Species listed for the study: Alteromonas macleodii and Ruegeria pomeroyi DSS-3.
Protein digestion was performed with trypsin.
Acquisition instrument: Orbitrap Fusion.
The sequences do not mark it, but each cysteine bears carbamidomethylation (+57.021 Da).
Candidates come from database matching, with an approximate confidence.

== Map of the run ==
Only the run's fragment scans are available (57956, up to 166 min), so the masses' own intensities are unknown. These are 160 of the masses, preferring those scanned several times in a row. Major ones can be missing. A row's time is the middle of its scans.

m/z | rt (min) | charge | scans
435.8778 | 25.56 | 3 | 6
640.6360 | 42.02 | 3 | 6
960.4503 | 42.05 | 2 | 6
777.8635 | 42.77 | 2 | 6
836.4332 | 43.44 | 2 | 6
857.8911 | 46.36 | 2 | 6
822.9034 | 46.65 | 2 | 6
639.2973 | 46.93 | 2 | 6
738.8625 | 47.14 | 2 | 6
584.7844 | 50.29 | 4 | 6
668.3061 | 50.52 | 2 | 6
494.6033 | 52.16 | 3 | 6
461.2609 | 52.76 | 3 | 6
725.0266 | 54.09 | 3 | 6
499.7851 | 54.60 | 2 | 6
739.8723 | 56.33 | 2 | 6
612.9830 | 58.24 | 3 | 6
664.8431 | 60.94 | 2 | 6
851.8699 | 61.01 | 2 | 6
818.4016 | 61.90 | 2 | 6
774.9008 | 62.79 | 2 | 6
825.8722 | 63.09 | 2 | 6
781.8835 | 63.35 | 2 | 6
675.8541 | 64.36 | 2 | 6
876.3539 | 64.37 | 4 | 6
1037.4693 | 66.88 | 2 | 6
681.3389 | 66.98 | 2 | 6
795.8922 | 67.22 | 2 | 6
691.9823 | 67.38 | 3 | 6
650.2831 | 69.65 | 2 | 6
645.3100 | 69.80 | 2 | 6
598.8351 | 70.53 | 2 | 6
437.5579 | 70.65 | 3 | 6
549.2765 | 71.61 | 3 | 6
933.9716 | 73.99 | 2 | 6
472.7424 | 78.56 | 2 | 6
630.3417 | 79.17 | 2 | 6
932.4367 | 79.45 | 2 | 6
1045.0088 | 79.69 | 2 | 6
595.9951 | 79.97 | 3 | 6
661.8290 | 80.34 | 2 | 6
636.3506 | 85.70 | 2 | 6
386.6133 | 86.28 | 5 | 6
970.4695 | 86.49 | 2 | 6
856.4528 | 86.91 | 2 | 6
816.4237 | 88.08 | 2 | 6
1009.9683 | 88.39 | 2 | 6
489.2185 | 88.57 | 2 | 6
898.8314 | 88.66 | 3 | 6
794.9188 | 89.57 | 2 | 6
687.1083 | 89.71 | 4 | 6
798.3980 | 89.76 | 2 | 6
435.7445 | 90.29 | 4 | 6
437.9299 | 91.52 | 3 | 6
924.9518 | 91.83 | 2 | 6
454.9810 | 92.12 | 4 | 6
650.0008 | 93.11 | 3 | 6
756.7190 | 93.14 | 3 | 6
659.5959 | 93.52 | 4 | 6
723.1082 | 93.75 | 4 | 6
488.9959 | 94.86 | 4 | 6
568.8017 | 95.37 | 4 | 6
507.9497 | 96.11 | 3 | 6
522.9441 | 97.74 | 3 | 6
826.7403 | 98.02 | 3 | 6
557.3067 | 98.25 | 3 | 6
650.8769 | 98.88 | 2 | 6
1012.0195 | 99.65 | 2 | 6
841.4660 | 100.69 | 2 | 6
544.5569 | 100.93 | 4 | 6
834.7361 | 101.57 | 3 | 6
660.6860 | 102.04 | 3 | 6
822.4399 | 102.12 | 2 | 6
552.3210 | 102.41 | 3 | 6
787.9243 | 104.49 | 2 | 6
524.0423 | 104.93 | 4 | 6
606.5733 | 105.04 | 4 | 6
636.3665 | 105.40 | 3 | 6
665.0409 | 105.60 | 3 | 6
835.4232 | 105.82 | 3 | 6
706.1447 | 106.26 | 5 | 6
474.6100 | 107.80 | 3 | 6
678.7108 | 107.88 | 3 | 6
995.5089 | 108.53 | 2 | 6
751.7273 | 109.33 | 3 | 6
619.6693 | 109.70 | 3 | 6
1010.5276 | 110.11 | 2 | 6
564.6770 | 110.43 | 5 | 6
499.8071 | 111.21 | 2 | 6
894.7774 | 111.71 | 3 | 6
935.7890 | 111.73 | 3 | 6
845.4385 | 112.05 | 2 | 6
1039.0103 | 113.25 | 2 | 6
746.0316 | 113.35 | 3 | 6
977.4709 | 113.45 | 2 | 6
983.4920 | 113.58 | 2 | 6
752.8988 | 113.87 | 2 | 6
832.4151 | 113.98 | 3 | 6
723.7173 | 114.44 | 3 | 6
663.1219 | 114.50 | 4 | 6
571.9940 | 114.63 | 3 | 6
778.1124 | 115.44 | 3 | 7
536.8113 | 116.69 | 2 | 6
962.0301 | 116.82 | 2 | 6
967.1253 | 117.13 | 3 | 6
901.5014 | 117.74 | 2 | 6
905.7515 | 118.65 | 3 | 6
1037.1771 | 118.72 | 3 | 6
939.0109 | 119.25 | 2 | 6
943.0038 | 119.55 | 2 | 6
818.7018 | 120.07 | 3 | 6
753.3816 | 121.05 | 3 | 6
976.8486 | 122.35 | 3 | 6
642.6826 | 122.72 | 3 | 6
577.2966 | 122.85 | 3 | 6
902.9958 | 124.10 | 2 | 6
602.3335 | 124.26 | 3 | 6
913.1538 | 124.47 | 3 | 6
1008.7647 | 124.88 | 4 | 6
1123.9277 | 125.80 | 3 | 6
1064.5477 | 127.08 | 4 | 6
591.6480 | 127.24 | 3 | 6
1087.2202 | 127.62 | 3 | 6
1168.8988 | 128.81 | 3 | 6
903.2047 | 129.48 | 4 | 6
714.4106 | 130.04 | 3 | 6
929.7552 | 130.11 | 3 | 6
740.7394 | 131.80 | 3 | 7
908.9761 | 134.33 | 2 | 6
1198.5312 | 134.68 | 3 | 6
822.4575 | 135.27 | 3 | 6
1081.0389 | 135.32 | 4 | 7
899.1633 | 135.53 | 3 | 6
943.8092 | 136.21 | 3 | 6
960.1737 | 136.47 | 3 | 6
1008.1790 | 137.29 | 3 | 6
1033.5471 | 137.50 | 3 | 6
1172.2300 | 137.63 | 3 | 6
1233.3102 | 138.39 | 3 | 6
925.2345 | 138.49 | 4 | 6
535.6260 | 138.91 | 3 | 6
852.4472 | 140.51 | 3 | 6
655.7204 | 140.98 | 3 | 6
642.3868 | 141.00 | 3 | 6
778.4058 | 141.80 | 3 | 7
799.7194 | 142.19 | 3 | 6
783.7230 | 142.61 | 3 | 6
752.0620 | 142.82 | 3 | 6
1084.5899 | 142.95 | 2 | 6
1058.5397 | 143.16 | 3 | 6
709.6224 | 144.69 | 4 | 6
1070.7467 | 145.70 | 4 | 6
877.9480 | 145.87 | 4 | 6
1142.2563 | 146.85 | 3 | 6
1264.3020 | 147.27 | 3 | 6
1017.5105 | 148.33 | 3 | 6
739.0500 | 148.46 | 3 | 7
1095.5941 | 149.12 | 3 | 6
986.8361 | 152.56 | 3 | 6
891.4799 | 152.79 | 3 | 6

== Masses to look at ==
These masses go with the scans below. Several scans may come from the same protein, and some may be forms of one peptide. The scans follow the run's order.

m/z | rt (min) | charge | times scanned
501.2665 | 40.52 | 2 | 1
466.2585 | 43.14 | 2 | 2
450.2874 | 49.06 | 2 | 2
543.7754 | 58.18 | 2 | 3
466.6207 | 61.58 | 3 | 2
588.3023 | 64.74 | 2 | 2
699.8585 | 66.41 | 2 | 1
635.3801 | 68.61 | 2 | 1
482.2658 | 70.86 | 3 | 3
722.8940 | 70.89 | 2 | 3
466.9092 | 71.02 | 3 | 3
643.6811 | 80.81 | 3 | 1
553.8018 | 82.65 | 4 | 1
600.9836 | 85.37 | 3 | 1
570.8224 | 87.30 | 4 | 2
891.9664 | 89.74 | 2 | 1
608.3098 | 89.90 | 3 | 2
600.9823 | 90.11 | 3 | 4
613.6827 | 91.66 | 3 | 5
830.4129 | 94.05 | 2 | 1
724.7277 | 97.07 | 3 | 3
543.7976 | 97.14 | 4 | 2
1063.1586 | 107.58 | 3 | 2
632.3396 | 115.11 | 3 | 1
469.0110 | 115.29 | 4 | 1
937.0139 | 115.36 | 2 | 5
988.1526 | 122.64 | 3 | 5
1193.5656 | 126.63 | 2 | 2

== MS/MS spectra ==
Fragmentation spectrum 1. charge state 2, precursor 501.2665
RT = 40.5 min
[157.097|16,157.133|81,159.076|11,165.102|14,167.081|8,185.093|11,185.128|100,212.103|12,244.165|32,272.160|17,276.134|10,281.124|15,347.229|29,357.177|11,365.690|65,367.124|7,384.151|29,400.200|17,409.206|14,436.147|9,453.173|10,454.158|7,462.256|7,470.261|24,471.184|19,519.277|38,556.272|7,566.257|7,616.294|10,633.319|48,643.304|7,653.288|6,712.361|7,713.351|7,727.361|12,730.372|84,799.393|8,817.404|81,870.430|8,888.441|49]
Matched peaks: 347.229: y3 +SIK, 462.256: y4 +D, 519.277: y5 +G, 633.319: y6 +N, 730.372: y7 +P, 365.690: y7^2+, 817.404: y8 +S, 409.206: y8^2+, 888.441: y9 +A, 185.128: b2 +IA, 272.160: b3 +S, 616.294: y6-NH3, 712.361: y7-H2O, 713.351: y7-NH3, 357.177: y7-NH3^2+, 799.393: y8-H2O, 400.200: y8-H2O^2+, 870.430: y9-H2O, 157.133: a2, 244.165: a3, 157.097: int. SP-CO, 159.076: int. AS, 167.081: int. SP-H2O, 185.093: int. SP, 212.103: int. PN, 384.151: int. PNGD, 471.184: int. PNGDS
Interpretation: IASPNGDSIK (0.99)
Source protein: Polyribonucleotide nucleotidyltransferase (pnp, Q5LN23)

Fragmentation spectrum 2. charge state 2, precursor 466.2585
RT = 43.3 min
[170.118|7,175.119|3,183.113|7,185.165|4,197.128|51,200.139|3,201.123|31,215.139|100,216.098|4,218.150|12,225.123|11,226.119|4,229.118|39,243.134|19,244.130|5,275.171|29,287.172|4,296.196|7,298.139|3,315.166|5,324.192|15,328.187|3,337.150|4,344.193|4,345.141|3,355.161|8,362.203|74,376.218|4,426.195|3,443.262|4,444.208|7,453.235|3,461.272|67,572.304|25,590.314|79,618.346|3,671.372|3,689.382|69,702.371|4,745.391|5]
Matched peaks: 218.150: y2 +AK, 275.171: y3 +G, 362.203: y4 +S, 461.272: y5 +V, 590.314: y6 +E, 689.382: y7 +V, 243.134: b2 +EI, 200.139: y2-H2O, 201.123: y2-NH3, 344.193: y4-H2O, 443.262: y5-H2O, 572.304: y6-H2O, 671.372: y7-H2O, 225.123: b2-H2O, 324.192: b3-H2O, 453.235: b4-H2O, 215.139: a2, 216.098: int. SGA, 226.119: int. VSG-H2O, 229.118: int. VE, 244.130: int. VSG, 315.166: int. VSGA, 328.187: int. VEV
Interpretation: EIVEVSGAK (0.99)
Source protein: Polyribonucleotide nucleotidyltransferase (pnp, Q5LN23)

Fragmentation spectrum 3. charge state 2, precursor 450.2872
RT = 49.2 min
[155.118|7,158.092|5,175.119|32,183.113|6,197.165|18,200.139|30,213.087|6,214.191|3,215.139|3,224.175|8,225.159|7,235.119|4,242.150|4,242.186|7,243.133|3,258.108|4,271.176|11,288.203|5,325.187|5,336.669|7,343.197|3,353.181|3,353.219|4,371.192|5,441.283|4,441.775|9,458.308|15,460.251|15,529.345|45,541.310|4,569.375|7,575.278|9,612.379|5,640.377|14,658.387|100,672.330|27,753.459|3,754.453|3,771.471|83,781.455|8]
Matched peaks: 175.119: y1 +R, 288.203: y2 +L, 458.308: y4 +GI, 529.345: y5 +A, 658.387: y6 +E, 771.471: y7 +L, 242.186: b2 +KL, 158.092: y1-NH3, 271.176: y2-NH3, 640.377: y6-H2O, 753.459: y7-H2O, 224.175: b2-H2O, 225.159: b2-NH3, 353.219: b3-H2O, 214.191: a2, 441.283: prec-H2O^2+, 441.775: prec-NH3^2+, 215.139: int. LE-CO, 242.150: int. AGI, 243.133: int. LE, 258.108: int. EAG, 371.192: int. LEAG
Interpretation: KLEAGILR (0.99)
Source protein: Polyribonucleotide nucleotidyltransferase (pnp, Q5LN23)

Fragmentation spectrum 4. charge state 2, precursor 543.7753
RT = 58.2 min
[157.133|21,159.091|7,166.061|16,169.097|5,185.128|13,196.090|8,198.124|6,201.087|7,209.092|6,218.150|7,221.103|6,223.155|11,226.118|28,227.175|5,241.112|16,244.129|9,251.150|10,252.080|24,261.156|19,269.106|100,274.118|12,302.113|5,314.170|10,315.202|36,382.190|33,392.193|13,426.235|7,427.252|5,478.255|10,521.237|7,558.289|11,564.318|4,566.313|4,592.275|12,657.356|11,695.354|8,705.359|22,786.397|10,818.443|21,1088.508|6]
Matched peaks: 261.156: y2 +NK, 392.193: y3 +M, 521.237: y4 +E, 592.275: y5 +A, 705.359: y6 +L, 818.443: y7 +I, 478.255: y8^2+ +H, 269.106: b2 +MH, 382.190: b3 +I, 566.313: b5 +LA, 695.354: b6 +E, 244.129: y2-NH3, 241.112: a2, 201.087: int. AE, 223.155: int. HI-CO, 227.175: int. IL, 251.150: int. HI, 314.170: int. LAE, 427.252: int. ILAE
Interpretation: MHILAEMNK (0.99)
Source protein: Polyribonucleotide nucleotidyltransferase (pnp, Q5LN23)
Likely co-fragmented peptide: LAPQKDWEVNEPAK, 3+, precursor 542.28. Ions: 185.128: b2, 218.150: y2, 315.202: y3, 558.289: y5, 657.356: y6, 786.397: y7

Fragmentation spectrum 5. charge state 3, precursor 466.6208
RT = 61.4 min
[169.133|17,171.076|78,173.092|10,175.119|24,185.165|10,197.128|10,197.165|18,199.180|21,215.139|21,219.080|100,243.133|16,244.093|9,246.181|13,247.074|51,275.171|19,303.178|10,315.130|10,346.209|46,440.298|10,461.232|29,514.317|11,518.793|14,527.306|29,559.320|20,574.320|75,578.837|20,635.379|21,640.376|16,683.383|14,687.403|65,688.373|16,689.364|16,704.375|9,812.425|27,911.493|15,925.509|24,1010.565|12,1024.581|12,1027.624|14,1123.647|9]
Matched peaks: 246.181: y2 +VK, 1027.624: y10, 514.317: y10^2+, 578.837: y11^2+ +E, 635.379: y12^2+ +L, 527.306: b10^2+, 518.793: b10-NH3^2+
Interpretation: KLEAGILRGDVVK (0.90)
Source protein: Polyribonucleotide nucleotidyltransferase (pnp, Q5LN23)

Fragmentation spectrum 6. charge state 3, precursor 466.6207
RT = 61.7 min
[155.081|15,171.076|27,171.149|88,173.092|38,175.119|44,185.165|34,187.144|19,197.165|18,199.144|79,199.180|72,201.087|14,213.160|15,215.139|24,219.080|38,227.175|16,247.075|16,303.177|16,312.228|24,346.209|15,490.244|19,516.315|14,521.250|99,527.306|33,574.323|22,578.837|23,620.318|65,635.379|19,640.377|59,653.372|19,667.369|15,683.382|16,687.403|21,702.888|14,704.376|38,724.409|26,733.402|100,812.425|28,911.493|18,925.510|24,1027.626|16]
Same precursor as scan 5 and at about the same time. The peaks in common include that scan's b10^2+, y10, y11^2+ and y12^2+.
Matched peaks: 1027.626: y10, 578.837: y11^2+ +E, 635.379: y12^2+ +L, 527.306: b10^2+
Interpretation: KLEAGILRGDVVK (0.90)
Source protein: Polyribonucleotide nucleotidyltransferase (pnp, Q5LN23)

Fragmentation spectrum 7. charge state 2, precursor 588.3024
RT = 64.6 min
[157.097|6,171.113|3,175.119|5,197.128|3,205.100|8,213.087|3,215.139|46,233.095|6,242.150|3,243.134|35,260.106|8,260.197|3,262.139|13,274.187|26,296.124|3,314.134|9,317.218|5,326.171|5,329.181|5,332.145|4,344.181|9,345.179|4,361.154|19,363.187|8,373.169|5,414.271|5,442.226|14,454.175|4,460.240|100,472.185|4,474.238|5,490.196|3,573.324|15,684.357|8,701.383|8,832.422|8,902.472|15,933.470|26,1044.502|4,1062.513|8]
Matched peaks: 262.139: y2 +DK, 363.187: y3 +T, 460.240: y4 +P, 573.324: y5 +I, 701.383: y6 +Q, 832.422: y7 +M, 933.470: y8 +T, 1062.513: y9 +E, 243.134: b2 +IE, 344.181: b3 +T, 345.179: y3-H2O, 442.226: y4-H2O, 684.357: y6-NH3, 1044.502: y9-H2O, 326.171: b3-H2O, 215.139: a2, 205.100: int. TM-CO, 233.095: int. TM, 242.150: int. QI, 260.106: int. MQ, 296.124: int. PTD-H2O, 314.134: int. PTD, 361.154: int. TMQ, 474.238: int. TMQI, 490.196: int. ETMQ
Interpretation: IETMQIPTDK (0.99)
Source protein: Polyribonucleotide nucleotidyltransferase (pnp, Q5LN23)

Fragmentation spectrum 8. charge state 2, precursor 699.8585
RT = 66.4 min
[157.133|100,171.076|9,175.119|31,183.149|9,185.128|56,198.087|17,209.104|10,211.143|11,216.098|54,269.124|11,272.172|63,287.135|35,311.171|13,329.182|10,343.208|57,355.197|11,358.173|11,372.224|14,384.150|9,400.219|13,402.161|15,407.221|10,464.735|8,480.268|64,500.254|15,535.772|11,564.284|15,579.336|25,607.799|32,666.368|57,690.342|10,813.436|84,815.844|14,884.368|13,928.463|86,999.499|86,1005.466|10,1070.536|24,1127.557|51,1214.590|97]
Matched peaks: 175.119: y1 +R, 272.172: y2 +P, 343.208: y3 +A, 480.268: y4 +H, 579.336: y5 +V, 666.368: y6 +S, 813.436: y7 +F, 407.221: y7^2+, 928.463: y8 +D, 464.735: y8^2+, 999.499: y9 +A, 500.254: y9^2+, 1070.536: y10 +A, 535.772: y10^2+, 1214.590: y12 +SG, 607.799: y12^2+, 185.128: b2 +AL, 329.182: b4 +SG, 400.219: b5 +A, 1127.557: b12, 311.171: b4-H2O, 157.133: a2, 372.224: a5, 198.087: int. SGA-H2O, 209.104: int. HA, 216.098: int. SGA, 287.135: int. SGAA
Interpretation: ALSGAADFSVHAPR (0.99)
Source protein: Polyribonucleotide nucleotidyltransferase (pnp, Q5LN23)

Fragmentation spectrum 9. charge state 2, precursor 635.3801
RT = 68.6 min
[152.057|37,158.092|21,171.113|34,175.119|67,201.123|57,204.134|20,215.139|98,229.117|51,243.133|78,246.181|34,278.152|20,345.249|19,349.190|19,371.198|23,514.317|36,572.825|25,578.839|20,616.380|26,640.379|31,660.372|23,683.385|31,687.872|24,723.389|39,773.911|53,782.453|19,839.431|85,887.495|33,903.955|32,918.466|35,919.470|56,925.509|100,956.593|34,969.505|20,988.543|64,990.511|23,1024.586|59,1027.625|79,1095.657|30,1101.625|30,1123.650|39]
Compared with scan 5, the neutral mass is about 128.09 Da lighter. The peaks in common include that scan's y2, y10, y10^2+ and y11^2+.
Matched peaks: 246.181: y2 +VK, 345.249: y3 +V, 956.593: y9, 1027.625: y10 +A, 514.317: y10^2+, 578.839: y11^2+ +E, 243.133: b2 +LE, 371.198: b4 +AG, 925.509: b9, 1024.586: b10 +V, 1123.650: b11 +V, 215.139: a2, 1095.657: a11
Interpretation: LEAGILRGDVVK (0.99)
Source protein: Polyribonucleotide nucleotidyltransferase (pnp, Q5LN23)
Likely co-fragmented peptide: AVITNIEDLKR, 2+, precursor 636.37. Ions: 171.113: b2, 175.119: y1, 660.372: y5, 887.495: y7, 988.543: y8, 1101.625: y9

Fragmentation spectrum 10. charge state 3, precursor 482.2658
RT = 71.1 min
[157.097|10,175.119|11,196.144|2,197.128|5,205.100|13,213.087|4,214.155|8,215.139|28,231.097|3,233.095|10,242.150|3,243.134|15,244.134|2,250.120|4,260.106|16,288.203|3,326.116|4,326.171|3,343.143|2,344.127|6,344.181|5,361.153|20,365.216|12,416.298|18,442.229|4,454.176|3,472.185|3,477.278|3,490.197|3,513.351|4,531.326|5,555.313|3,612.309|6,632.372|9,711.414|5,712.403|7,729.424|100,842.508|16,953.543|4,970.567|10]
Compared with scan 7, the neutral mass is about 269.19 Da heavier. The peaks in common include that scan's b2 and b3. Shifted by that mass: that scan's y2 to 531.326 (y4 here), y3 to 632.372 (y5 here), y4 to 729.424 (y6 here), y5 to 842.508 (y7 here), y6 to 970.567 (y8 here).
Matched peaks: 175.119: y1 +R, 288.203: y2 +I, 416.298: y3 +K, 531.326: y4 +D, 632.372: y5 +T, 729.424: y6 +P, 365.216: y6^2+, 842.508: y7 +I, 970.567: y8 +Q, 243.134: b2 +IE, 344.181: b3 +T, 711.414: y6-H2O, 712.403: y6-NH3, 953.543: y8-NH3, 477.278: y8-NH3^2+, 326.171: b3-H2O, 215.139: a2, 205.100: int. TM-CO, 213.087: int. ET-H2O, 214.155: int. QI-CO, 231.097: int. ET, 233.095: int. TM, 242.150: int. QI, 260.106: int. MQ, 343.143: int. TMQ-H2O, 361.153: int. TMQ, 442.229: int. PTDK, 490.197: int. ETMQ, 555.313: int. PTDKI
Interpretation: IETMQIPTDKIR (0.99)
Source protein: Polyribonucleotide nucleotidyltransferase (pnp, Q5LN23)

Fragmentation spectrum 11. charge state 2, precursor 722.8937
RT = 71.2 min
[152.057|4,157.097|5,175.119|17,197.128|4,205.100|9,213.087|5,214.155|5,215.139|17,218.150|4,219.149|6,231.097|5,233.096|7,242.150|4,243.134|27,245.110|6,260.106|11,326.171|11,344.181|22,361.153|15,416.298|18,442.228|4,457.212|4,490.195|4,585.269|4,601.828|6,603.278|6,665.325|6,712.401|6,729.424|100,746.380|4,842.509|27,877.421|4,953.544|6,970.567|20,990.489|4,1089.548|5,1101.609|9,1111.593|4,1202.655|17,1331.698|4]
Same neutral mass as scan 10, at another charge and at about the same time. The peaks in common include that scan's b2, b3, y1, y3, y6, y7 and y8.
Matched peaks: 175.119: y1 +R, 416.298: y3 +KI, 729.424: y6 +PTD, 842.509: y7 +I, 970.567: y8 +Q, 1101.609: y9 +M, 1202.655: y10 +T, 601.828: y10^2+, 1331.698: y11 +E, 243.134: b2 +IE, 344.181: b3 +T, 603.278: b5 +MQ, 712.401: y6-NH3, 953.544: y8-NH3, 326.171: b3-H2O, 457.212: b4-H2O, 585.269: b5-H2O, 215.139: a2, 205.100: int. TM-CO, 213.087: int. ET-H2O, 214.155: int. QI-CO, 231.097: int. ET, 233.096: int. TM, 242.150: int. QI, 260.106: int. MQ, 361.153: int. TMQ, 442.228: int. PTDK, 490.195: int. ETMQ
Interpretation: IETMQIPTDKIR (0.99)
Source protein: Polyribonucleotide nucleotidyltransferase (pnp, Q5LN23)

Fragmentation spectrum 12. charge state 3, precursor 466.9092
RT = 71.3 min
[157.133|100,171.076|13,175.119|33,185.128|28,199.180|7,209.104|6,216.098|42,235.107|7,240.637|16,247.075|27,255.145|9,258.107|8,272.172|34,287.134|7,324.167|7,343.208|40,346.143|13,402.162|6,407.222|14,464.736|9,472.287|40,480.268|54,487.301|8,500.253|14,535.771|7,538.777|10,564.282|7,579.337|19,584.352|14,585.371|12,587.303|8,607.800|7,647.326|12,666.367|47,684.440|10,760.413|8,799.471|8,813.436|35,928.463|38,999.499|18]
Same neutral mass as scan 8, at another charge, but 5 min later. Shared peaks include that scan's y7, y7^2+, y8, y8^2+, y9, y9^2+, y10^2+ and y12^2+.
Matched peaks: 175.119: y1 +R, 272.172: y2 +P, 343.208: y3 +A, 480.268: y4 +H, 240.637: y4^2+, 579.337: y5 +V, 666.367: y6 +S, 813.436: y7 +F, 407.222: y7^2+, 928.463: y8 +D, 464.736: y8^2+, 999.499: y9 +A, 500.253: y9^2+, 535.771: y10^2+ +A, 607.800: y12^2+ +SG, 185.128: b2 +AL, 564.282: b12^2+, 255.145: y2-NH3, 157.133: a2, 209.104: int. HA, 216.098: int. SGA, 235.107: int. FS, 258.107: int. AAD, 287.134: int. SGAA, 324.167: int. SVH
Interpretation: ALSGAADFSVHAPR (0.99)
Source protein: Polyribonucleotide nucleotidyltransferase (pnp, Q5LN23)

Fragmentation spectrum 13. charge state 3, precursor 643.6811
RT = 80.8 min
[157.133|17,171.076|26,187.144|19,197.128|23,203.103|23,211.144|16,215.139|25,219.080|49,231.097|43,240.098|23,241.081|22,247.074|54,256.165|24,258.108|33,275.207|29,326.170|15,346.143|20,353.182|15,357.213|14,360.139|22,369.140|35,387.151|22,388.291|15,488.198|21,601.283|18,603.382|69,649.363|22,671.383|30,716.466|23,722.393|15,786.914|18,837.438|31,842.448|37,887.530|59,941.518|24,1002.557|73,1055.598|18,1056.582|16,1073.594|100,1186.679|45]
Matched peaks: 275.207: y2 +KK, 388.291: y3 +L, 603.382: y6 +GSA, 716.466: y7 +L, 887.530: y9 +GN, 1002.557: y10 +D, 1073.594: y11 +A, 1186.679: y12 +L, 722.393: y14^2+ +EQ, 786.914: y15^2+ +E, 837.438: y16^2+ +T, 256.165: b3 +AAL, 357.213: b4 +T, 649.363: y13-NH3^2+, 187.144: int. LT-CO, 197.128: int. LT-H2O, 203.103: int. TE-CO, 215.139: int. LT, 231.097: int. TE, 240.098: int. EQ-H2O, 258.108: int. EQ, 360.139: int. TEE, 369.140: int. EEQ-H2O, 387.151: int. EEQ, 488.198: int. TEEQ
Interpretation: AALTEEQLADGNLGSALKK (0.99)
Source protein: Polyribonucleotide nucleotidyltransferase (pnp, Q5LN23)
Likely co-fragmented peptide: DMVVADDKLVGNPQALSR, 3+, precursor 643.33. Ions: 247.074: b2, 346.143: b3, 671.383: y6, 842.448: y8, 941.518: y9

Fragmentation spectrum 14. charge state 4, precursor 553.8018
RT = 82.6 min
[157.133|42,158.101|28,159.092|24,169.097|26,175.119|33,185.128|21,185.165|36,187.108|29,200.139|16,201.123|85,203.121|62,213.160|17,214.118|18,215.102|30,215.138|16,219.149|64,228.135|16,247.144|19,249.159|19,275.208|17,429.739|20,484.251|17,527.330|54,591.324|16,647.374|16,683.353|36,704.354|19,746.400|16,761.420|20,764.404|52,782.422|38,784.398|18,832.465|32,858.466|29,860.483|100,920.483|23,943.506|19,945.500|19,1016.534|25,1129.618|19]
Matched peaks: 275.208: y2 +KK, 647.374: y6, 761.420: y7 +N, 858.466: y8 +P, 429.739: y8^2+, 945.500: y9 +S, 1016.534: y10 +A, 1129.618: y11 +I, 215.102: b2 +VD, 187.108: a2
Interpretation: VDINDDGIIKIASPNGDSIKK (0.90)
Source protein: Polyribonucleotide nucleotidyltransferase (pnp, Q5LN23)

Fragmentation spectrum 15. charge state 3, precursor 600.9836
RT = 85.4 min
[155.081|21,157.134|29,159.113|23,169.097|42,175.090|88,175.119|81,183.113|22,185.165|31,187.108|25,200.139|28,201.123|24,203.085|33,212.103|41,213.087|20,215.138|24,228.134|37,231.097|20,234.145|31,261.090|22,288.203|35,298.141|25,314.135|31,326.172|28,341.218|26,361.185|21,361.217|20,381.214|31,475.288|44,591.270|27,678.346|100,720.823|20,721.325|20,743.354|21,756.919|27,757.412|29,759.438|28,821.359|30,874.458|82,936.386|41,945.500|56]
Relative to scan 13, this peptide measures about 128.09 Da lighter. Moved by the same mass: that scan's y6 to 475.288 (y5 here), y9 to 759.438 (y8 here), y10 to 874.458 (y9 here), y11 to 945.500 (y10 here).
Matched peaks: 475.288: y5, 759.438: y8 +GNL, 874.458: y9 +D, 945.500: y10 +A, 743.354: b7, 201.123: y4-NH3^2+
Interpretation: AALTEEQLADGNLGSALK (0.90)
Source protein: Polyribonucleotide nucleotidyltransferase (pnp, Q5LN23)
Likely co-fragmented peptide: QVIPTDPLDTEDDSVR, 3+, precursor 600.63. Ions: 175.119: y1, 228.134: b2, 341.218: b3, 361.217: y3, 591.270: y5, 821.359: y7, 936.386: y8

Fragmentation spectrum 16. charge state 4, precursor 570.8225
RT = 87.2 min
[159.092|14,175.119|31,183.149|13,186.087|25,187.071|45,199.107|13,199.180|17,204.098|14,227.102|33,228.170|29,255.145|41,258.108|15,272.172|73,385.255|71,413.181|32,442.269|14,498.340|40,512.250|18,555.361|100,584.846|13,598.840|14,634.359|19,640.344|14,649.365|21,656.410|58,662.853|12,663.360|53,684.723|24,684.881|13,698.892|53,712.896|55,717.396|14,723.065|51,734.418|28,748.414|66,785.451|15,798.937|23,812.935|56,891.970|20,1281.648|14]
Matched peaks: 175.119: y1 +R, 272.172: y2 +P, 385.255: y3 +L, 498.340: y4 +L, 555.361: y5 +G, 656.410: y6 +T, 785.451: y7 +E, 684.723: y19^3+, 723.065: y20^3+ +D, 663.360: b12^2+, 712.896: b13^2+ +V, 748.414: b14^2+ +A, 812.935: b15^2+ +E, 891.970: b17^2+ +TG, 255.145: y2-NH3
Interpretation: IDGRDTTTVRPIVAETGLLPR (0.99)
Source protein: Polyribonucleotide nucleotidyltransferase (pnp, Q5LN23)

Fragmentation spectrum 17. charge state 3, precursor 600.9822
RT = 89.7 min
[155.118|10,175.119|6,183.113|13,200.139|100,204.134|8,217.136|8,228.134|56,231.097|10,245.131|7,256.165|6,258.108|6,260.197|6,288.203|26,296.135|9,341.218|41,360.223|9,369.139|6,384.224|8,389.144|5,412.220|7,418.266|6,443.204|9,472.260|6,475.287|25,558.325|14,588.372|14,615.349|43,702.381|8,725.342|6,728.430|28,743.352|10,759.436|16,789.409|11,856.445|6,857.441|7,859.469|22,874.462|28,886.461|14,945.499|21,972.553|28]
Same precursor as scan 15, but 4 min later. Shared peaks include scan 15's b7, y5, y8, y9 and y10.
Matched peaks: 260.197: y2 +LK, 418.266: y4 +SA, 475.287: y5 +G, 588.372: y6 +L, 759.436: y8 +GN, 874.462: y9 +D, 945.499: y10 +A, 256.165: b3 +AAL, 743.352: b7, 856.445: b8 +L, 857.441: y9-NH3, 725.342: b7-H2O
Interpretation: AALTEEQLADGNLGSALK (0.99)
Source protein: Polyribonucleotide nucleotidyltransferase (pnp, Q5LN23)
Likely co-fragmented peptide: ASHFPFTEPSAEVDIR, 3+, precursor 601.63. Ions: 175.119: y1, 288.203: y2, 296.135: b3, 443.204: b4, 702.381: y6, 789.409: y7, 886.461: y8

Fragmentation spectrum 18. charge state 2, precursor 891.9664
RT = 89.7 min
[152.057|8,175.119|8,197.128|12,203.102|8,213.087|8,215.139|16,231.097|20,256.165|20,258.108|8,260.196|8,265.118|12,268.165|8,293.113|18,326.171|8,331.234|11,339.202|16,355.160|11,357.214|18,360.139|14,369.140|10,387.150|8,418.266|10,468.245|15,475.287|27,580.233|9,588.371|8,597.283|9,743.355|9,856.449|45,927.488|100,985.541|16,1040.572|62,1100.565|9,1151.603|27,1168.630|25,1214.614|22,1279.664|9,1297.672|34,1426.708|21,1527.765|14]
Compared with scan 17, the neutral mass is about 18.01 Da lighter. Recurring here: scan 17's b3, b7, y2, y4, y5 and y6.
Matched peaks: 260.196: y2 +LK, 331.234: y3 +A, 418.266: y4 +S, 475.287: y5 +G, 588.371: y6 +L, 1040.572: y11, 1168.630: y12 +Q, 1297.672: y13 +E, 1426.708: y14 +E, 1527.765: y15 +T, 256.165: b3 +AAL, 357.214: b4 +T, 743.355: b7 +EEQ, 1151.603: y12-NH3, 1279.664: y13-H2O, 339.202: b4-H2O, 468.245: b5-H2O, 597.283: b6-H2O, 197.128: int. LT-H2O, 203.102: int. TE-CO, 213.087: int. TE-H2O, 215.139: int. LT, 231.097: int. TE, 258.108: int. EQ, 360.139: int. TEE, 369.140: int. EEQ-H2O, 387.150: int. EEQ
Interpretation: AALTEEQLAD(-h2o)GNLGSALK (0.85)
Source protein: Polyribonucleotide nucleotidyltransferase (pnp, Q5LN23)

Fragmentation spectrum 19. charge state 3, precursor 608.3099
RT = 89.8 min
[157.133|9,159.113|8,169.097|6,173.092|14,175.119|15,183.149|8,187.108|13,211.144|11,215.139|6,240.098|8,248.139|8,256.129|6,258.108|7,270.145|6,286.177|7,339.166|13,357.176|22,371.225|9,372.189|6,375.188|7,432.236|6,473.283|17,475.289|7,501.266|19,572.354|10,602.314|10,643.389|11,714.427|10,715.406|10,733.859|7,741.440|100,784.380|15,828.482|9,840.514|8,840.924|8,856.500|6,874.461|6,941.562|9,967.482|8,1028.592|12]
Matched peaks: 475.289: y5, 874.461: y9, 733.859: y14^2+, 784.380: y15^2+ +T, 840.924: y16^2+ +L, 286.177: y6-NH3^2+, 602.314: prec-H2O^3+, 357.176: int. LADG, 372.189: int. NLGS
Interpretation: AALTEEQLADGNLGSALK plus a sodium ion in place of a proton (+21.982 Da), site not determined (0.40)
Source protein: Polyribonucleotide nucleotidyltransferase (pnp, Q5LN23), if the peptide is right

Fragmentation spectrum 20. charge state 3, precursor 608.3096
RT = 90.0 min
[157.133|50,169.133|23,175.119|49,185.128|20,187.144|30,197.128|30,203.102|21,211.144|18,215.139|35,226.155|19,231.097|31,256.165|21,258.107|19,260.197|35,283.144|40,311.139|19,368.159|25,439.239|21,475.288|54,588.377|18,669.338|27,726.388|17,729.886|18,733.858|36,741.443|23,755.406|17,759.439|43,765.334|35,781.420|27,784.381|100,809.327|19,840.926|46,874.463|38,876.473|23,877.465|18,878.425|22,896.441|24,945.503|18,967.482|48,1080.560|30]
Compared with scan 15, the neutral mass is about 21.98 Da heavier. The peaks in common include scan 15's y5 and y8. Moved by the same mass: scan 15's y9 to 896.441, y10 to 967.482.
Matched peaks: 260.197: y2 +LK, 475.288: y5 +GSA, 588.377: y6 +L, 759.439: y8 +GN, 896.441: y9 +D(na), 967.482: y10 +A, 1080.560: y11 +L, 669.338: y13^2+ +EQ, 733.858: y14^2+ +E, 784.381: y15^2+ +T, 840.926: y16^2+ +L, 256.165: b3 +AAL, 157.133: int. AL-CO, 185.128: int. AL, 187.144: int. LT-CO, 197.128: int. LT-H2O, 203.102: int. TE-CO, 215.139: int. LT, 231.097: int. TE, 258.107: int. EQ
Interpretation: AALTEEQLADGNLGSALK, carrying a sodium ion in place of a proton (+21.982 Da) at an undetermined site (0.90)
Source protein: Polyribonucleotide nucleotidyltransferase (pnp, Q5LN23)

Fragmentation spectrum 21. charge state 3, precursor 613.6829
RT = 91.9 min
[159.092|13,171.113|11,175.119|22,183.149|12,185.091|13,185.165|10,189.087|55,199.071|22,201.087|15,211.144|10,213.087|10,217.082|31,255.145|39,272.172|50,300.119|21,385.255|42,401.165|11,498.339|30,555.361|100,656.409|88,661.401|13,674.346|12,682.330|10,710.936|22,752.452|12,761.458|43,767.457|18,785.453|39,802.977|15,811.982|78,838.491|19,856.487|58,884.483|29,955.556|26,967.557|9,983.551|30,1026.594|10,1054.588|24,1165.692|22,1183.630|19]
Compared with scan 16, the neutral mass is about 441.23 Da lighter. Recurring here: scan 16's y1, y2, y3, y4, y5, y6 and y7.
Matched peaks: 175.119: y1 +R, 272.172: y2 +P, 385.255: y3 +L, 498.339: y4 +L, 555.361: y5 +G, 656.409: y6 +T, 785.453: y7 +E, 856.487: y8 +A, 955.556: y9 +V, 1165.692: y11 +PI, 661.401: y12^2+ +R, 710.936: y13^2+ +V, 761.458: y14^2+ +T, 811.982: y15^2+ +T, 217.082: b2 +DT, 674.346: b6, 884.483: b8 +PI, 983.551: b9 +V, 1054.588: b10 +A, 1183.630: b11 +E, 255.145: y2-NH3, 752.452: y14-H2O^2+, 802.977: y15-H2O^2+, 199.071: b2-H2O, 300.119: b3-H2O, 401.165: b4-H2O, 189.087: a2, 1026.594: a10, 171.113: int. VA, 183.149: int. PI-CO, 201.087: int. AE, 211.144: int. PI
Interpretation: DTTTVRPIVAETGLLPR (0.99)
Source protein: Polyribonucleotide nucleotidyltransferase (pnp, Q5LN23)

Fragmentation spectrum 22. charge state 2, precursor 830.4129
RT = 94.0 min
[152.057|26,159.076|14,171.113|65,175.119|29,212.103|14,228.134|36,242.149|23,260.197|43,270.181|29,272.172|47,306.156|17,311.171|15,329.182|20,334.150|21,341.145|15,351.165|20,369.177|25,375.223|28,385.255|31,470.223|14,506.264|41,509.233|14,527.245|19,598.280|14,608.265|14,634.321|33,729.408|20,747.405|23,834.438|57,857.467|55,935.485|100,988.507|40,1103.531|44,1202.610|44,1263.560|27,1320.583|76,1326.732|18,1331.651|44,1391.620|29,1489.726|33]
Matched peaks: 260.197: y2 +IK, 375.223: y3 +D, 506.264: y4 +M, 634.321: y5 +Q, 747.405: y6 +L, 834.438: y7 +S, 935.485: y8 +T, 1202.610: y11 +N(-nh3)GI, 1331.651: y12 +E, 1489.726: y14 +GT, 171.113: b2 +VA, 228.134: b3 +G, 329.182: b4 +T, 311.171: b4-H2O, 159.076: int. GT, 242.149: int. LQ, 369.177: int. N(-nh3)GIT
Interpretation: VAGTEN(-nh3)GITSLQMDIK (0.70)
Source protein: Polyribonucleotide nucleotidyltransferase (pnp, Q5LN23), if the peptide is right

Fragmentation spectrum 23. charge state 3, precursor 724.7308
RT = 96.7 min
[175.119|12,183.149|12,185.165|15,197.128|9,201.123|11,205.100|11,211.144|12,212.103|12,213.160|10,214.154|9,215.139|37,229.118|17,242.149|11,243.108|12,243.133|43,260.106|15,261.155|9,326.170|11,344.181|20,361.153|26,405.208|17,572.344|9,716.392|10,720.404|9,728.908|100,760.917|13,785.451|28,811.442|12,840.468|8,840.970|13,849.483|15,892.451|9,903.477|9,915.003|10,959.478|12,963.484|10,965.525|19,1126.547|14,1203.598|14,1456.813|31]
Relative to scan 10, this peptide measures about 727.40 Da heavier. Shared peaks include that scan's b2 and b3. Moved by the same mass, divided by the ion's charge: scan 10's y6 to 1456.813 (y14 here), y6^2+ to 728.908 (y14^2+ here).
Matched peaks: 261.155: y3 +GGK, 405.208: y5 +GS, 572.344: y11^2+, 1456.813: y14 +PTD, 728.908: y14^2+, 785.451: y15^2+ +I, 849.483: y16^2+ +Q, 915.003: y17^2+ +M, 965.525: y18^2+ +T, 243.133: b2 +IE, 344.181: b3 +T, 840.468: y16-H2O^2+, 840.970: y16-NH3^2+, 326.170: b3-H2O, 215.139: a2, 183.149: int. IP-CO, 185.165: int. VI-CO, 201.123: int. EV-CO, 211.144: int. IP, 213.160: int. VI, 214.154: int. QI-CO, 229.118: int. EV, 242.149: int. QI, 260.106: int. MQ, 361.153: int. TMQ
Interpretation: IETMQIPTDKIREVIGSGGK (0.90)
Source protein: Polyribonucleotide nucleotidyltransferase (pnp, Q5LN23)

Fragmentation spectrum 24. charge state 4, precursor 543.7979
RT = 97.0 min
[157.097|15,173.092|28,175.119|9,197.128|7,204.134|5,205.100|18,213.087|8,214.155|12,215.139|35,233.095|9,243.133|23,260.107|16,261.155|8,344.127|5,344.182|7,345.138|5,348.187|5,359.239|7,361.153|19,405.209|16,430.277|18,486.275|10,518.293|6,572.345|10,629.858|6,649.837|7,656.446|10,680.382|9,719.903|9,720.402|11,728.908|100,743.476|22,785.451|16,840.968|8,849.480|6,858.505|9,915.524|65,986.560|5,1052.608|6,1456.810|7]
Same neutral mass as scan 23, in a different charge state and at about the same time. Recurring here: that scan's b3, y3, y5, y11^2+, y14, y14^2+, y15^2+ and y16^2+.
Matched peaks: 204.134: y2 +GK, 261.155: y3 +G, 348.187: y4 +S, 405.209: y5 +G, 518.293: y6 +I, 572.345: y11^2+, 629.858: y12^2+ +D, 680.382: y13^2+ +T, 1456.810: y14 +P, 728.908: y14^2+, 486.275: y14^3+, 785.451: y15^2+ +I, 849.480: y16^2+ +Q, 243.133: b2 +IE, 344.182: b3 +T, 719.903: y14-H2O^2+, 720.402: y14-NH3^2+, 840.968: y16-NH3^2+, 215.139: a2, 205.100: int. TM-CO, 233.095: int. TM, 260.107: int. MQ, 361.153: int. TMQ
Interpretation: IETMQIPTDKIREVIGSGGK (0.99)
Source protein: Polyribonucleotide nucleotidyltransferase (pnp, Q5LN23)
Likely co-fragmented peptide: TAGDSLLAALR, 2+, precursor 544.31. Ions: 173.092: b2, 175.119: y1, 345.138: b4, 359.239: y3, 430.277: y4, 656.446: y6, 743.476: y7, 858.505: y8, 915.524: y9, 986.560: y10

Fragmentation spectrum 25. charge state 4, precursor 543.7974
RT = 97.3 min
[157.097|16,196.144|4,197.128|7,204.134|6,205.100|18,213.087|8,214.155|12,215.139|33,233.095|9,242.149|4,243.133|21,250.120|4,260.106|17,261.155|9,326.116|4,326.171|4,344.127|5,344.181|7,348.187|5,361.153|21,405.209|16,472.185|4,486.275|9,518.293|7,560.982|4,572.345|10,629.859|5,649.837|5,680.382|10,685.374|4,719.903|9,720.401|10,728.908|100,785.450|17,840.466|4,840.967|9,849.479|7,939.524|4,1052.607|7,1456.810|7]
The same precursor as scan 24 and at about the same time. Shared peaks include that scan's y11^2+, y12^2+, y13^2+, y14, y14^2+, y14^3+, y15^2+ and y16^2+.
Matched peaks: 204.134: y2 +GK, 261.155: y3 +G, 348.187: y4 +S, 405.209: y5 +G, 518.293: y6 +I, 572.345: y11^2+, 629.859: y12^2+ +D, 680.382: y13^2+ +T, 1456.810: y14 +P, 728.908: y14^2+, 486.275: y14^3+, 785.450: y15^2+ +I, 849.479: y16^2+ +Q, 243.133: b2 +IE, 344.181: b3 +T, 719.903: y14-H2O^2+, 720.401: y14-NH3^2+, 840.466: y16-H2O^2+, 840.967: y16-NH3^2+, 326.171: b3-H2O, 215.139: a2, 205.100: int. TM-CO, 214.155: int. QI-CO, 233.095: int. TM, 242.149: int. QI, 260.106: int. MQ, 361.153: int. TMQ
Interpretation: IETMQIPTDKIREVIGSGGK (0.99)
Source protein: Polyribonucleotide nucleotidyltransferase (pnp, Q5LN23)

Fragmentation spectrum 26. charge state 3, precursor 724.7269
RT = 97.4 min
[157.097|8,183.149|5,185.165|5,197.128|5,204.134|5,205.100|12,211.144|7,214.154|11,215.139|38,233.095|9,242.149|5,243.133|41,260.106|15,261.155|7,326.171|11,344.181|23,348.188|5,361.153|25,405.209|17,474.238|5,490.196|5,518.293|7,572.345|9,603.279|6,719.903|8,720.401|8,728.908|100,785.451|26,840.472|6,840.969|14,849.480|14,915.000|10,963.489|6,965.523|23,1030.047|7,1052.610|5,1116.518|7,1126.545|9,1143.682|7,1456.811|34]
The same neutral mass as scan 25, in a different charge state and at about the same time. Shared peaks include that scan's y4, y5, y6, y11^2+, y14, y14^2+, y15^2+ and y16^2+.
Matched peaks: 204.134: y2 +GK, 261.155: y3 +G, 348.188: y4 +S, 405.209: y5 +G, 518.293: y6 +I, 1143.682: y11, 572.345: y11^2+, 1456.811: y14 +PTD, 728.908: y14^2+, 785.451: y15^2+ +I, 849.480: y16^2+ +Q, 915.000: y17^2+ +M, 965.523: y18^2+ +T, 1030.047: y19^2+ +E, 243.133: b2 +IE, 344.181: b3 +T, 603.279: b5 +MQ, 719.903: y14-H2O^2+, 720.401: y14-NH3^2+, 840.472: y16-H2O^2+, 840.969: y16-NH3^2+, 326.171: b3-H2O, 215.139: a2, 183.149: int. IP-CO, 205.100: int. TM-CO, 211.144: int. IP, 214.154: int. QI-CO, 233.095: int. TM, 242.149: int. QI, 260.106: int. MQ, 361.153: int. TMQ, 474.238: int. TMQI, 490.196: int. ETMQ
Interpretation: IETMQIPTDKIREVIGSGGK (0.99)
Source protein: Polyribonucleotide nucleotidyltransferase (pnp, Q5LN23)

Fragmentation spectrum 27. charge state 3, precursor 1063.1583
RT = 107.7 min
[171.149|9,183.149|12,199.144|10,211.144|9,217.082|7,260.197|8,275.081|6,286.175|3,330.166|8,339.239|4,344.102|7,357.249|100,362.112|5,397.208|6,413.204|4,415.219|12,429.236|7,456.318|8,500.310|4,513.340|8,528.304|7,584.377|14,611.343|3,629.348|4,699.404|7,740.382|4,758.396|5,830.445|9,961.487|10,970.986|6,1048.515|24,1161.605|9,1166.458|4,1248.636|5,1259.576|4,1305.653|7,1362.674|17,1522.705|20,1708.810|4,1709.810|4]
Matched peaks: 260.197: y2 +LK, 357.249: y3 +P, 456.318: y4 +V, 513.340: y5 +G, 584.377: y6 +A, 699.404: y7 +D, 830.445: y8 +M, 961.487: y9 +M, 1048.515: y10 +S, 1161.605: y11 +L, 1248.636: y12 +S, 1305.653: y13 +G, 1362.674: y14 +G, 1522.705: y15 +C, 1708.810: y17 +SV, 199.144: b2 +VV, 286.175: b3 +S, 415.219: b4 +E, 528.304: b5 +I, 629.348: b6 +T, 758.396: b7 +E, 339.239: y3-H2O, 397.208: b4-H2O, 611.343: b6-H2O, 740.382: b7-H2O, 1259.576: b13-H2O, 171.149: a2, 500.310: a5, 183.149: int. PL-CO, 211.144: int. PL, 217.082: int. SE, 275.081: int. CGG, 330.166: int. SEI, 362.112: int. CGGS, 429.236: int. VSEI, 1709.810: y17 M+1
Interpretation: VVSEITESNGSSSMASVCGGSLSMMDAGVPLK (0.99)
Source protein: Polyribonucleotide nucleotidyltransferase (pnp, Q5LN23)

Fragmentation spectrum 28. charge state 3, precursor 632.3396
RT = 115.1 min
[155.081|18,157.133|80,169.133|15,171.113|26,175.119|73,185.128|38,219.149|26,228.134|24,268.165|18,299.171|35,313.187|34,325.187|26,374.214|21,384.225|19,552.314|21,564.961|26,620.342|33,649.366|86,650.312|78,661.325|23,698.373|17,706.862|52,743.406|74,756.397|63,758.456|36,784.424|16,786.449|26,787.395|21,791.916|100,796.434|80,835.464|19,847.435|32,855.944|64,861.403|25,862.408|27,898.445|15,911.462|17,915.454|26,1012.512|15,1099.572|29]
Matched peaks: no assignments
Interpretation: none found

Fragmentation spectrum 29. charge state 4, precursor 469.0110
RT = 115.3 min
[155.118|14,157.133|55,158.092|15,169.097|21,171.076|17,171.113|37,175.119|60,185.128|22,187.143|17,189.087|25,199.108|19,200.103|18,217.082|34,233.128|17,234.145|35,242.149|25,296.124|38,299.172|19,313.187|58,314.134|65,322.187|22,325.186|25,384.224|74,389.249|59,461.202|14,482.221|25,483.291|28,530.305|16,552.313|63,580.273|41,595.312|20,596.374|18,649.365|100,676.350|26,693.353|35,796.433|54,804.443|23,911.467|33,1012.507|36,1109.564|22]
Matched peaks: 175.119: y1 +R, 389.249: y3 +TI, 552.313: y4 +Y, 649.365: y5 +P, 325.186: y5^2+, 796.433: y6 +F, 911.467: y7 +D, 1012.507: y8 +T, 1109.564: y9 +P, 185.128: b2 +AL, 313.187: b3 +Q, 384.224: b4 +A, 483.291: b5 +V, 596.374: b6 +L, 158.092: y1-NH3, 157.133: a2, 169.097: int. PA, 171.113: int. AV, 189.087: int. TD-CO, 199.108: int. PT, 200.103: int. QA, 217.082: int. TD, 242.149: int. LQ, 296.124: int. PTD-H2O, 299.172: int. QAV, 314.134: int. PTD, 461.202: int. PTDF, 482.221: int. PAPTD
Interpretation: ALQAVLPAPTDFPYTIR (0.99)
Source protein: Polyribonucleotide nucleotidyltransferase (pnp, Q5LN23)

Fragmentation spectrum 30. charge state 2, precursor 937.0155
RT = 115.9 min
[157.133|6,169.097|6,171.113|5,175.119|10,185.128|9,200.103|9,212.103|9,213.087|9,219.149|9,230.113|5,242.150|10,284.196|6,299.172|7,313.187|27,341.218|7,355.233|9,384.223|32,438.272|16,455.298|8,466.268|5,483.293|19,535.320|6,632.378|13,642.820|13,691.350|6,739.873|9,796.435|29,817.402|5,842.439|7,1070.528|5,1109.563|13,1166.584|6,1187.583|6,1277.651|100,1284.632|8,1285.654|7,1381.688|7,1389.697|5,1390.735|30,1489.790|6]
Same neutral mass as scan 29, in a different charge state. Shared peaks include that scan's b2, b3, b4, b5, y1, y6 and y9.
Matched peaks: 175.119: y1 +R, 796.435: y6, 1109.563: y9 +PTD, 1277.651: y11 +PA, 1390.735: y12 +L, 1489.790: y13 +V, 185.128: b2 +AL, 313.187: b3 +Q, 384.223: b4 +A, 483.293: b5 +V, 466.268: b5-NH3, 157.133: a2, 455.298: a5, 169.097: int. PA, 171.113: int. AV, 200.103: int. QA, 242.150: int. LQ, 284.196: int. AVL, 299.172: int. QAV
Interpretation: ALQAVLPAPTDFPYTIR (0.99)
Source protein: Polyribonucleotide nucleotidyltransferase (pnp, Q5LN23)

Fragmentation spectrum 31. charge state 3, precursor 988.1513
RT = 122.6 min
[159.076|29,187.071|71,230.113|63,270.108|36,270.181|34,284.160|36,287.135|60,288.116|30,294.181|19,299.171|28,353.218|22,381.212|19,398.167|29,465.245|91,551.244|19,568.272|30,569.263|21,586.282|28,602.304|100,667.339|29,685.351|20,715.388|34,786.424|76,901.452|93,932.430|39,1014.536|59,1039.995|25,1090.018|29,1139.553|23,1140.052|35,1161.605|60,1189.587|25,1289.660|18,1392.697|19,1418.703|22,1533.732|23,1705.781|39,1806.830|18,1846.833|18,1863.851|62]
Matched peaks: 294.181: y2 +FK, 465.245: y4 +GN, 602.304: y5 +H, 715.388: y6 +L, 786.424: y7 +A, 901.452: y8 +D, 1014.536: y9 +I, 1161.605: y10 +F, 1289.660: y11 +Q, 1418.703: y12 +E, 1533.732: y13 +D, 1705.781: y15 +GD, 1806.830: y16 +T, 1863.851: y17 +G, 932.430: y17^2+, 1090.018: y20^2+ +TTL, 1139.553: y21^2+ +V, 187.071: b2 +GE, 288.116: b3 +T, 586.282: b6 +QGL, 685.351: b7 +V, 1846.833: y17-NH3, 270.108: b3-H2O, 398.167: b4-H2O, 568.272: b6-H2O, 667.339: b7-H2O, 159.076: a2, 230.113: int. TQ, 270.181: int. GLV, 287.135: int. TQG, 299.171: int. QGL, 1140.052: y21^2+ M+1
Interpretation: GETQGLVVTTLGTGDDEQFIDALHGNFK (0.99)
Source protein: Polyribonucleotide nucleotidyltransferase (pnp, Q5LN23)

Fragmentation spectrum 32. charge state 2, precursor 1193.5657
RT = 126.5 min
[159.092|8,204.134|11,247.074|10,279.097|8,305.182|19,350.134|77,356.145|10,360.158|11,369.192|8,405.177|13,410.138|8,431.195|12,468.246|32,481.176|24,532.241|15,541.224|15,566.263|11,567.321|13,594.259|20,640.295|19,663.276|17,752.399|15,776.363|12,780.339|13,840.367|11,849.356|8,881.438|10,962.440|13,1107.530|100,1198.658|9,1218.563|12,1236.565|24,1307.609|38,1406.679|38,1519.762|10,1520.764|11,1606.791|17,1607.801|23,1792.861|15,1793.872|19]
Matched peaks: 204.134: y2 +GK, 305.182: y3 +T, 468.246: y4 +Y, 752.399: y7 +GQV, 881.438: y8 +E, 1107.530: y10 +PE, 1236.565: y11 +E, 1307.609: y12 +A, 1406.679: y13 +V, 1519.762: y14 +I, 1606.791: y15 +S, 1792.861: y16 +W, 350.134: b3 +AYD, 481.176: b4 +M, 594.259: b5 +I, 780.339: b6 +W, 1218.563: y11-H2O, 849.356: b7-H2O, 962.440: b8-H2O, 566.263: a5, 247.074: int. DM, 279.097: int. YD, 356.145: int. EPE, 360.158: int. DMI, 410.138: int. YDM, 541.224: int. PEEGQ, 640.295: int. PEEGQV, 159.092: imm W, 1520.764: y14 M+1, 1607.801: y15 M+1, 1793.872: y16 M+1
Interpretation: AYDMIWSIVAEPEEGQVYTGK (0.99)
Source protein: Polyribonucleotide nucleotidyltransferase (pnp, Q5LN23)

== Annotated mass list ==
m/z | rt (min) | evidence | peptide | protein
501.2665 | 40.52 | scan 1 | IASPNGDSIK | pnp
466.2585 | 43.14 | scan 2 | EIVEVSGAK | pnp
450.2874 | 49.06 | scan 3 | KLEAGILR | pnp
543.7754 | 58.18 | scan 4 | MHILAEMNK | pnp
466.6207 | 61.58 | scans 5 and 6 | KLEAGILRGDVVK | pnp
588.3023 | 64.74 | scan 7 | IETMQIPTDK | pnp
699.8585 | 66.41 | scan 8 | ALSGAADFSVHAPR | pnp
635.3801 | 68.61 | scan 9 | LEAGILRGDVVK | pnp
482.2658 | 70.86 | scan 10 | IETMQIPTDKIR | pnp
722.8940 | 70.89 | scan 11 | IETMQIPTDKIR | pnp
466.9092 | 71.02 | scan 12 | ALSGAADFSVHAPR | pnp
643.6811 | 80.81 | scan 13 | AALTEEQLADGNLGSALKK | pnp
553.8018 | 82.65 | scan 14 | VDINDDGIIKIASPNGDSIKK | pnp
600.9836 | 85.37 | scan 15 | AALTEEQLADGNLGSALK | pnp
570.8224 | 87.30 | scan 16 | IDGRDTTTVRPIVAETGLLPR | pnp
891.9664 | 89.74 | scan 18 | AALTEEQLAD(-h2o)GNLGSALK | pnp
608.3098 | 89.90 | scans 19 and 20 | AALTEEQLADGNLGSALK, carrying a sodium ion in place of a proton (+21.982 Da) at an undetermined site | pnp
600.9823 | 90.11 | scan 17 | AALTEEQLADGNLGSALK | pnp
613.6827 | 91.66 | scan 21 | DTTTVRPIVAETGLLPR | pnp
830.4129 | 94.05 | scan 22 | VAGTEN(-nh3)GITSLQMDIK (uncertain) | pnp, if the peptide is right
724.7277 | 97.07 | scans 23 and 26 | IETMQIPTDKIREVIGSGGK | pnp
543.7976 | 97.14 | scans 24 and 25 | IETMQIPTDKIREVIGSGGK | pnp
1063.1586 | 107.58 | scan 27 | VVSEITESNGSSSMASVCGGSLSMMDAGVPLK | pnp
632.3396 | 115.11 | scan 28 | unknown | -
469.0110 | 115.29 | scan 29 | ALQAVLPAPTDFPYTIR | pnp
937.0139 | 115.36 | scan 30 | ALQAVLPAPTDFPYTIR | pnp
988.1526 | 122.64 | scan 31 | GETQGLVVTTLGTGDDEQFIDALHGNFK | pnp
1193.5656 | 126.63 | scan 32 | AYDMIWSIVAEPEEGQVYTGK | pnp

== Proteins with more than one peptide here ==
- Scans 1, 2, 3, 4, 5, 6, 7, 8, 9, 10, 11, 12, 13, 14, 15, 16, 17, 18, 20, 21, 23, 24, 25, 26, 27, 29, 30, 31 and 32: 19 peptides of Polyribonucleotide nucleotidyltransferase (pnp, Q5LN23). These scans cover residues 284-314, 319-339, 349-376, 413-461, 535-577 and 581-631 of its 714 residues. Scans 19 and 22 may belong here too.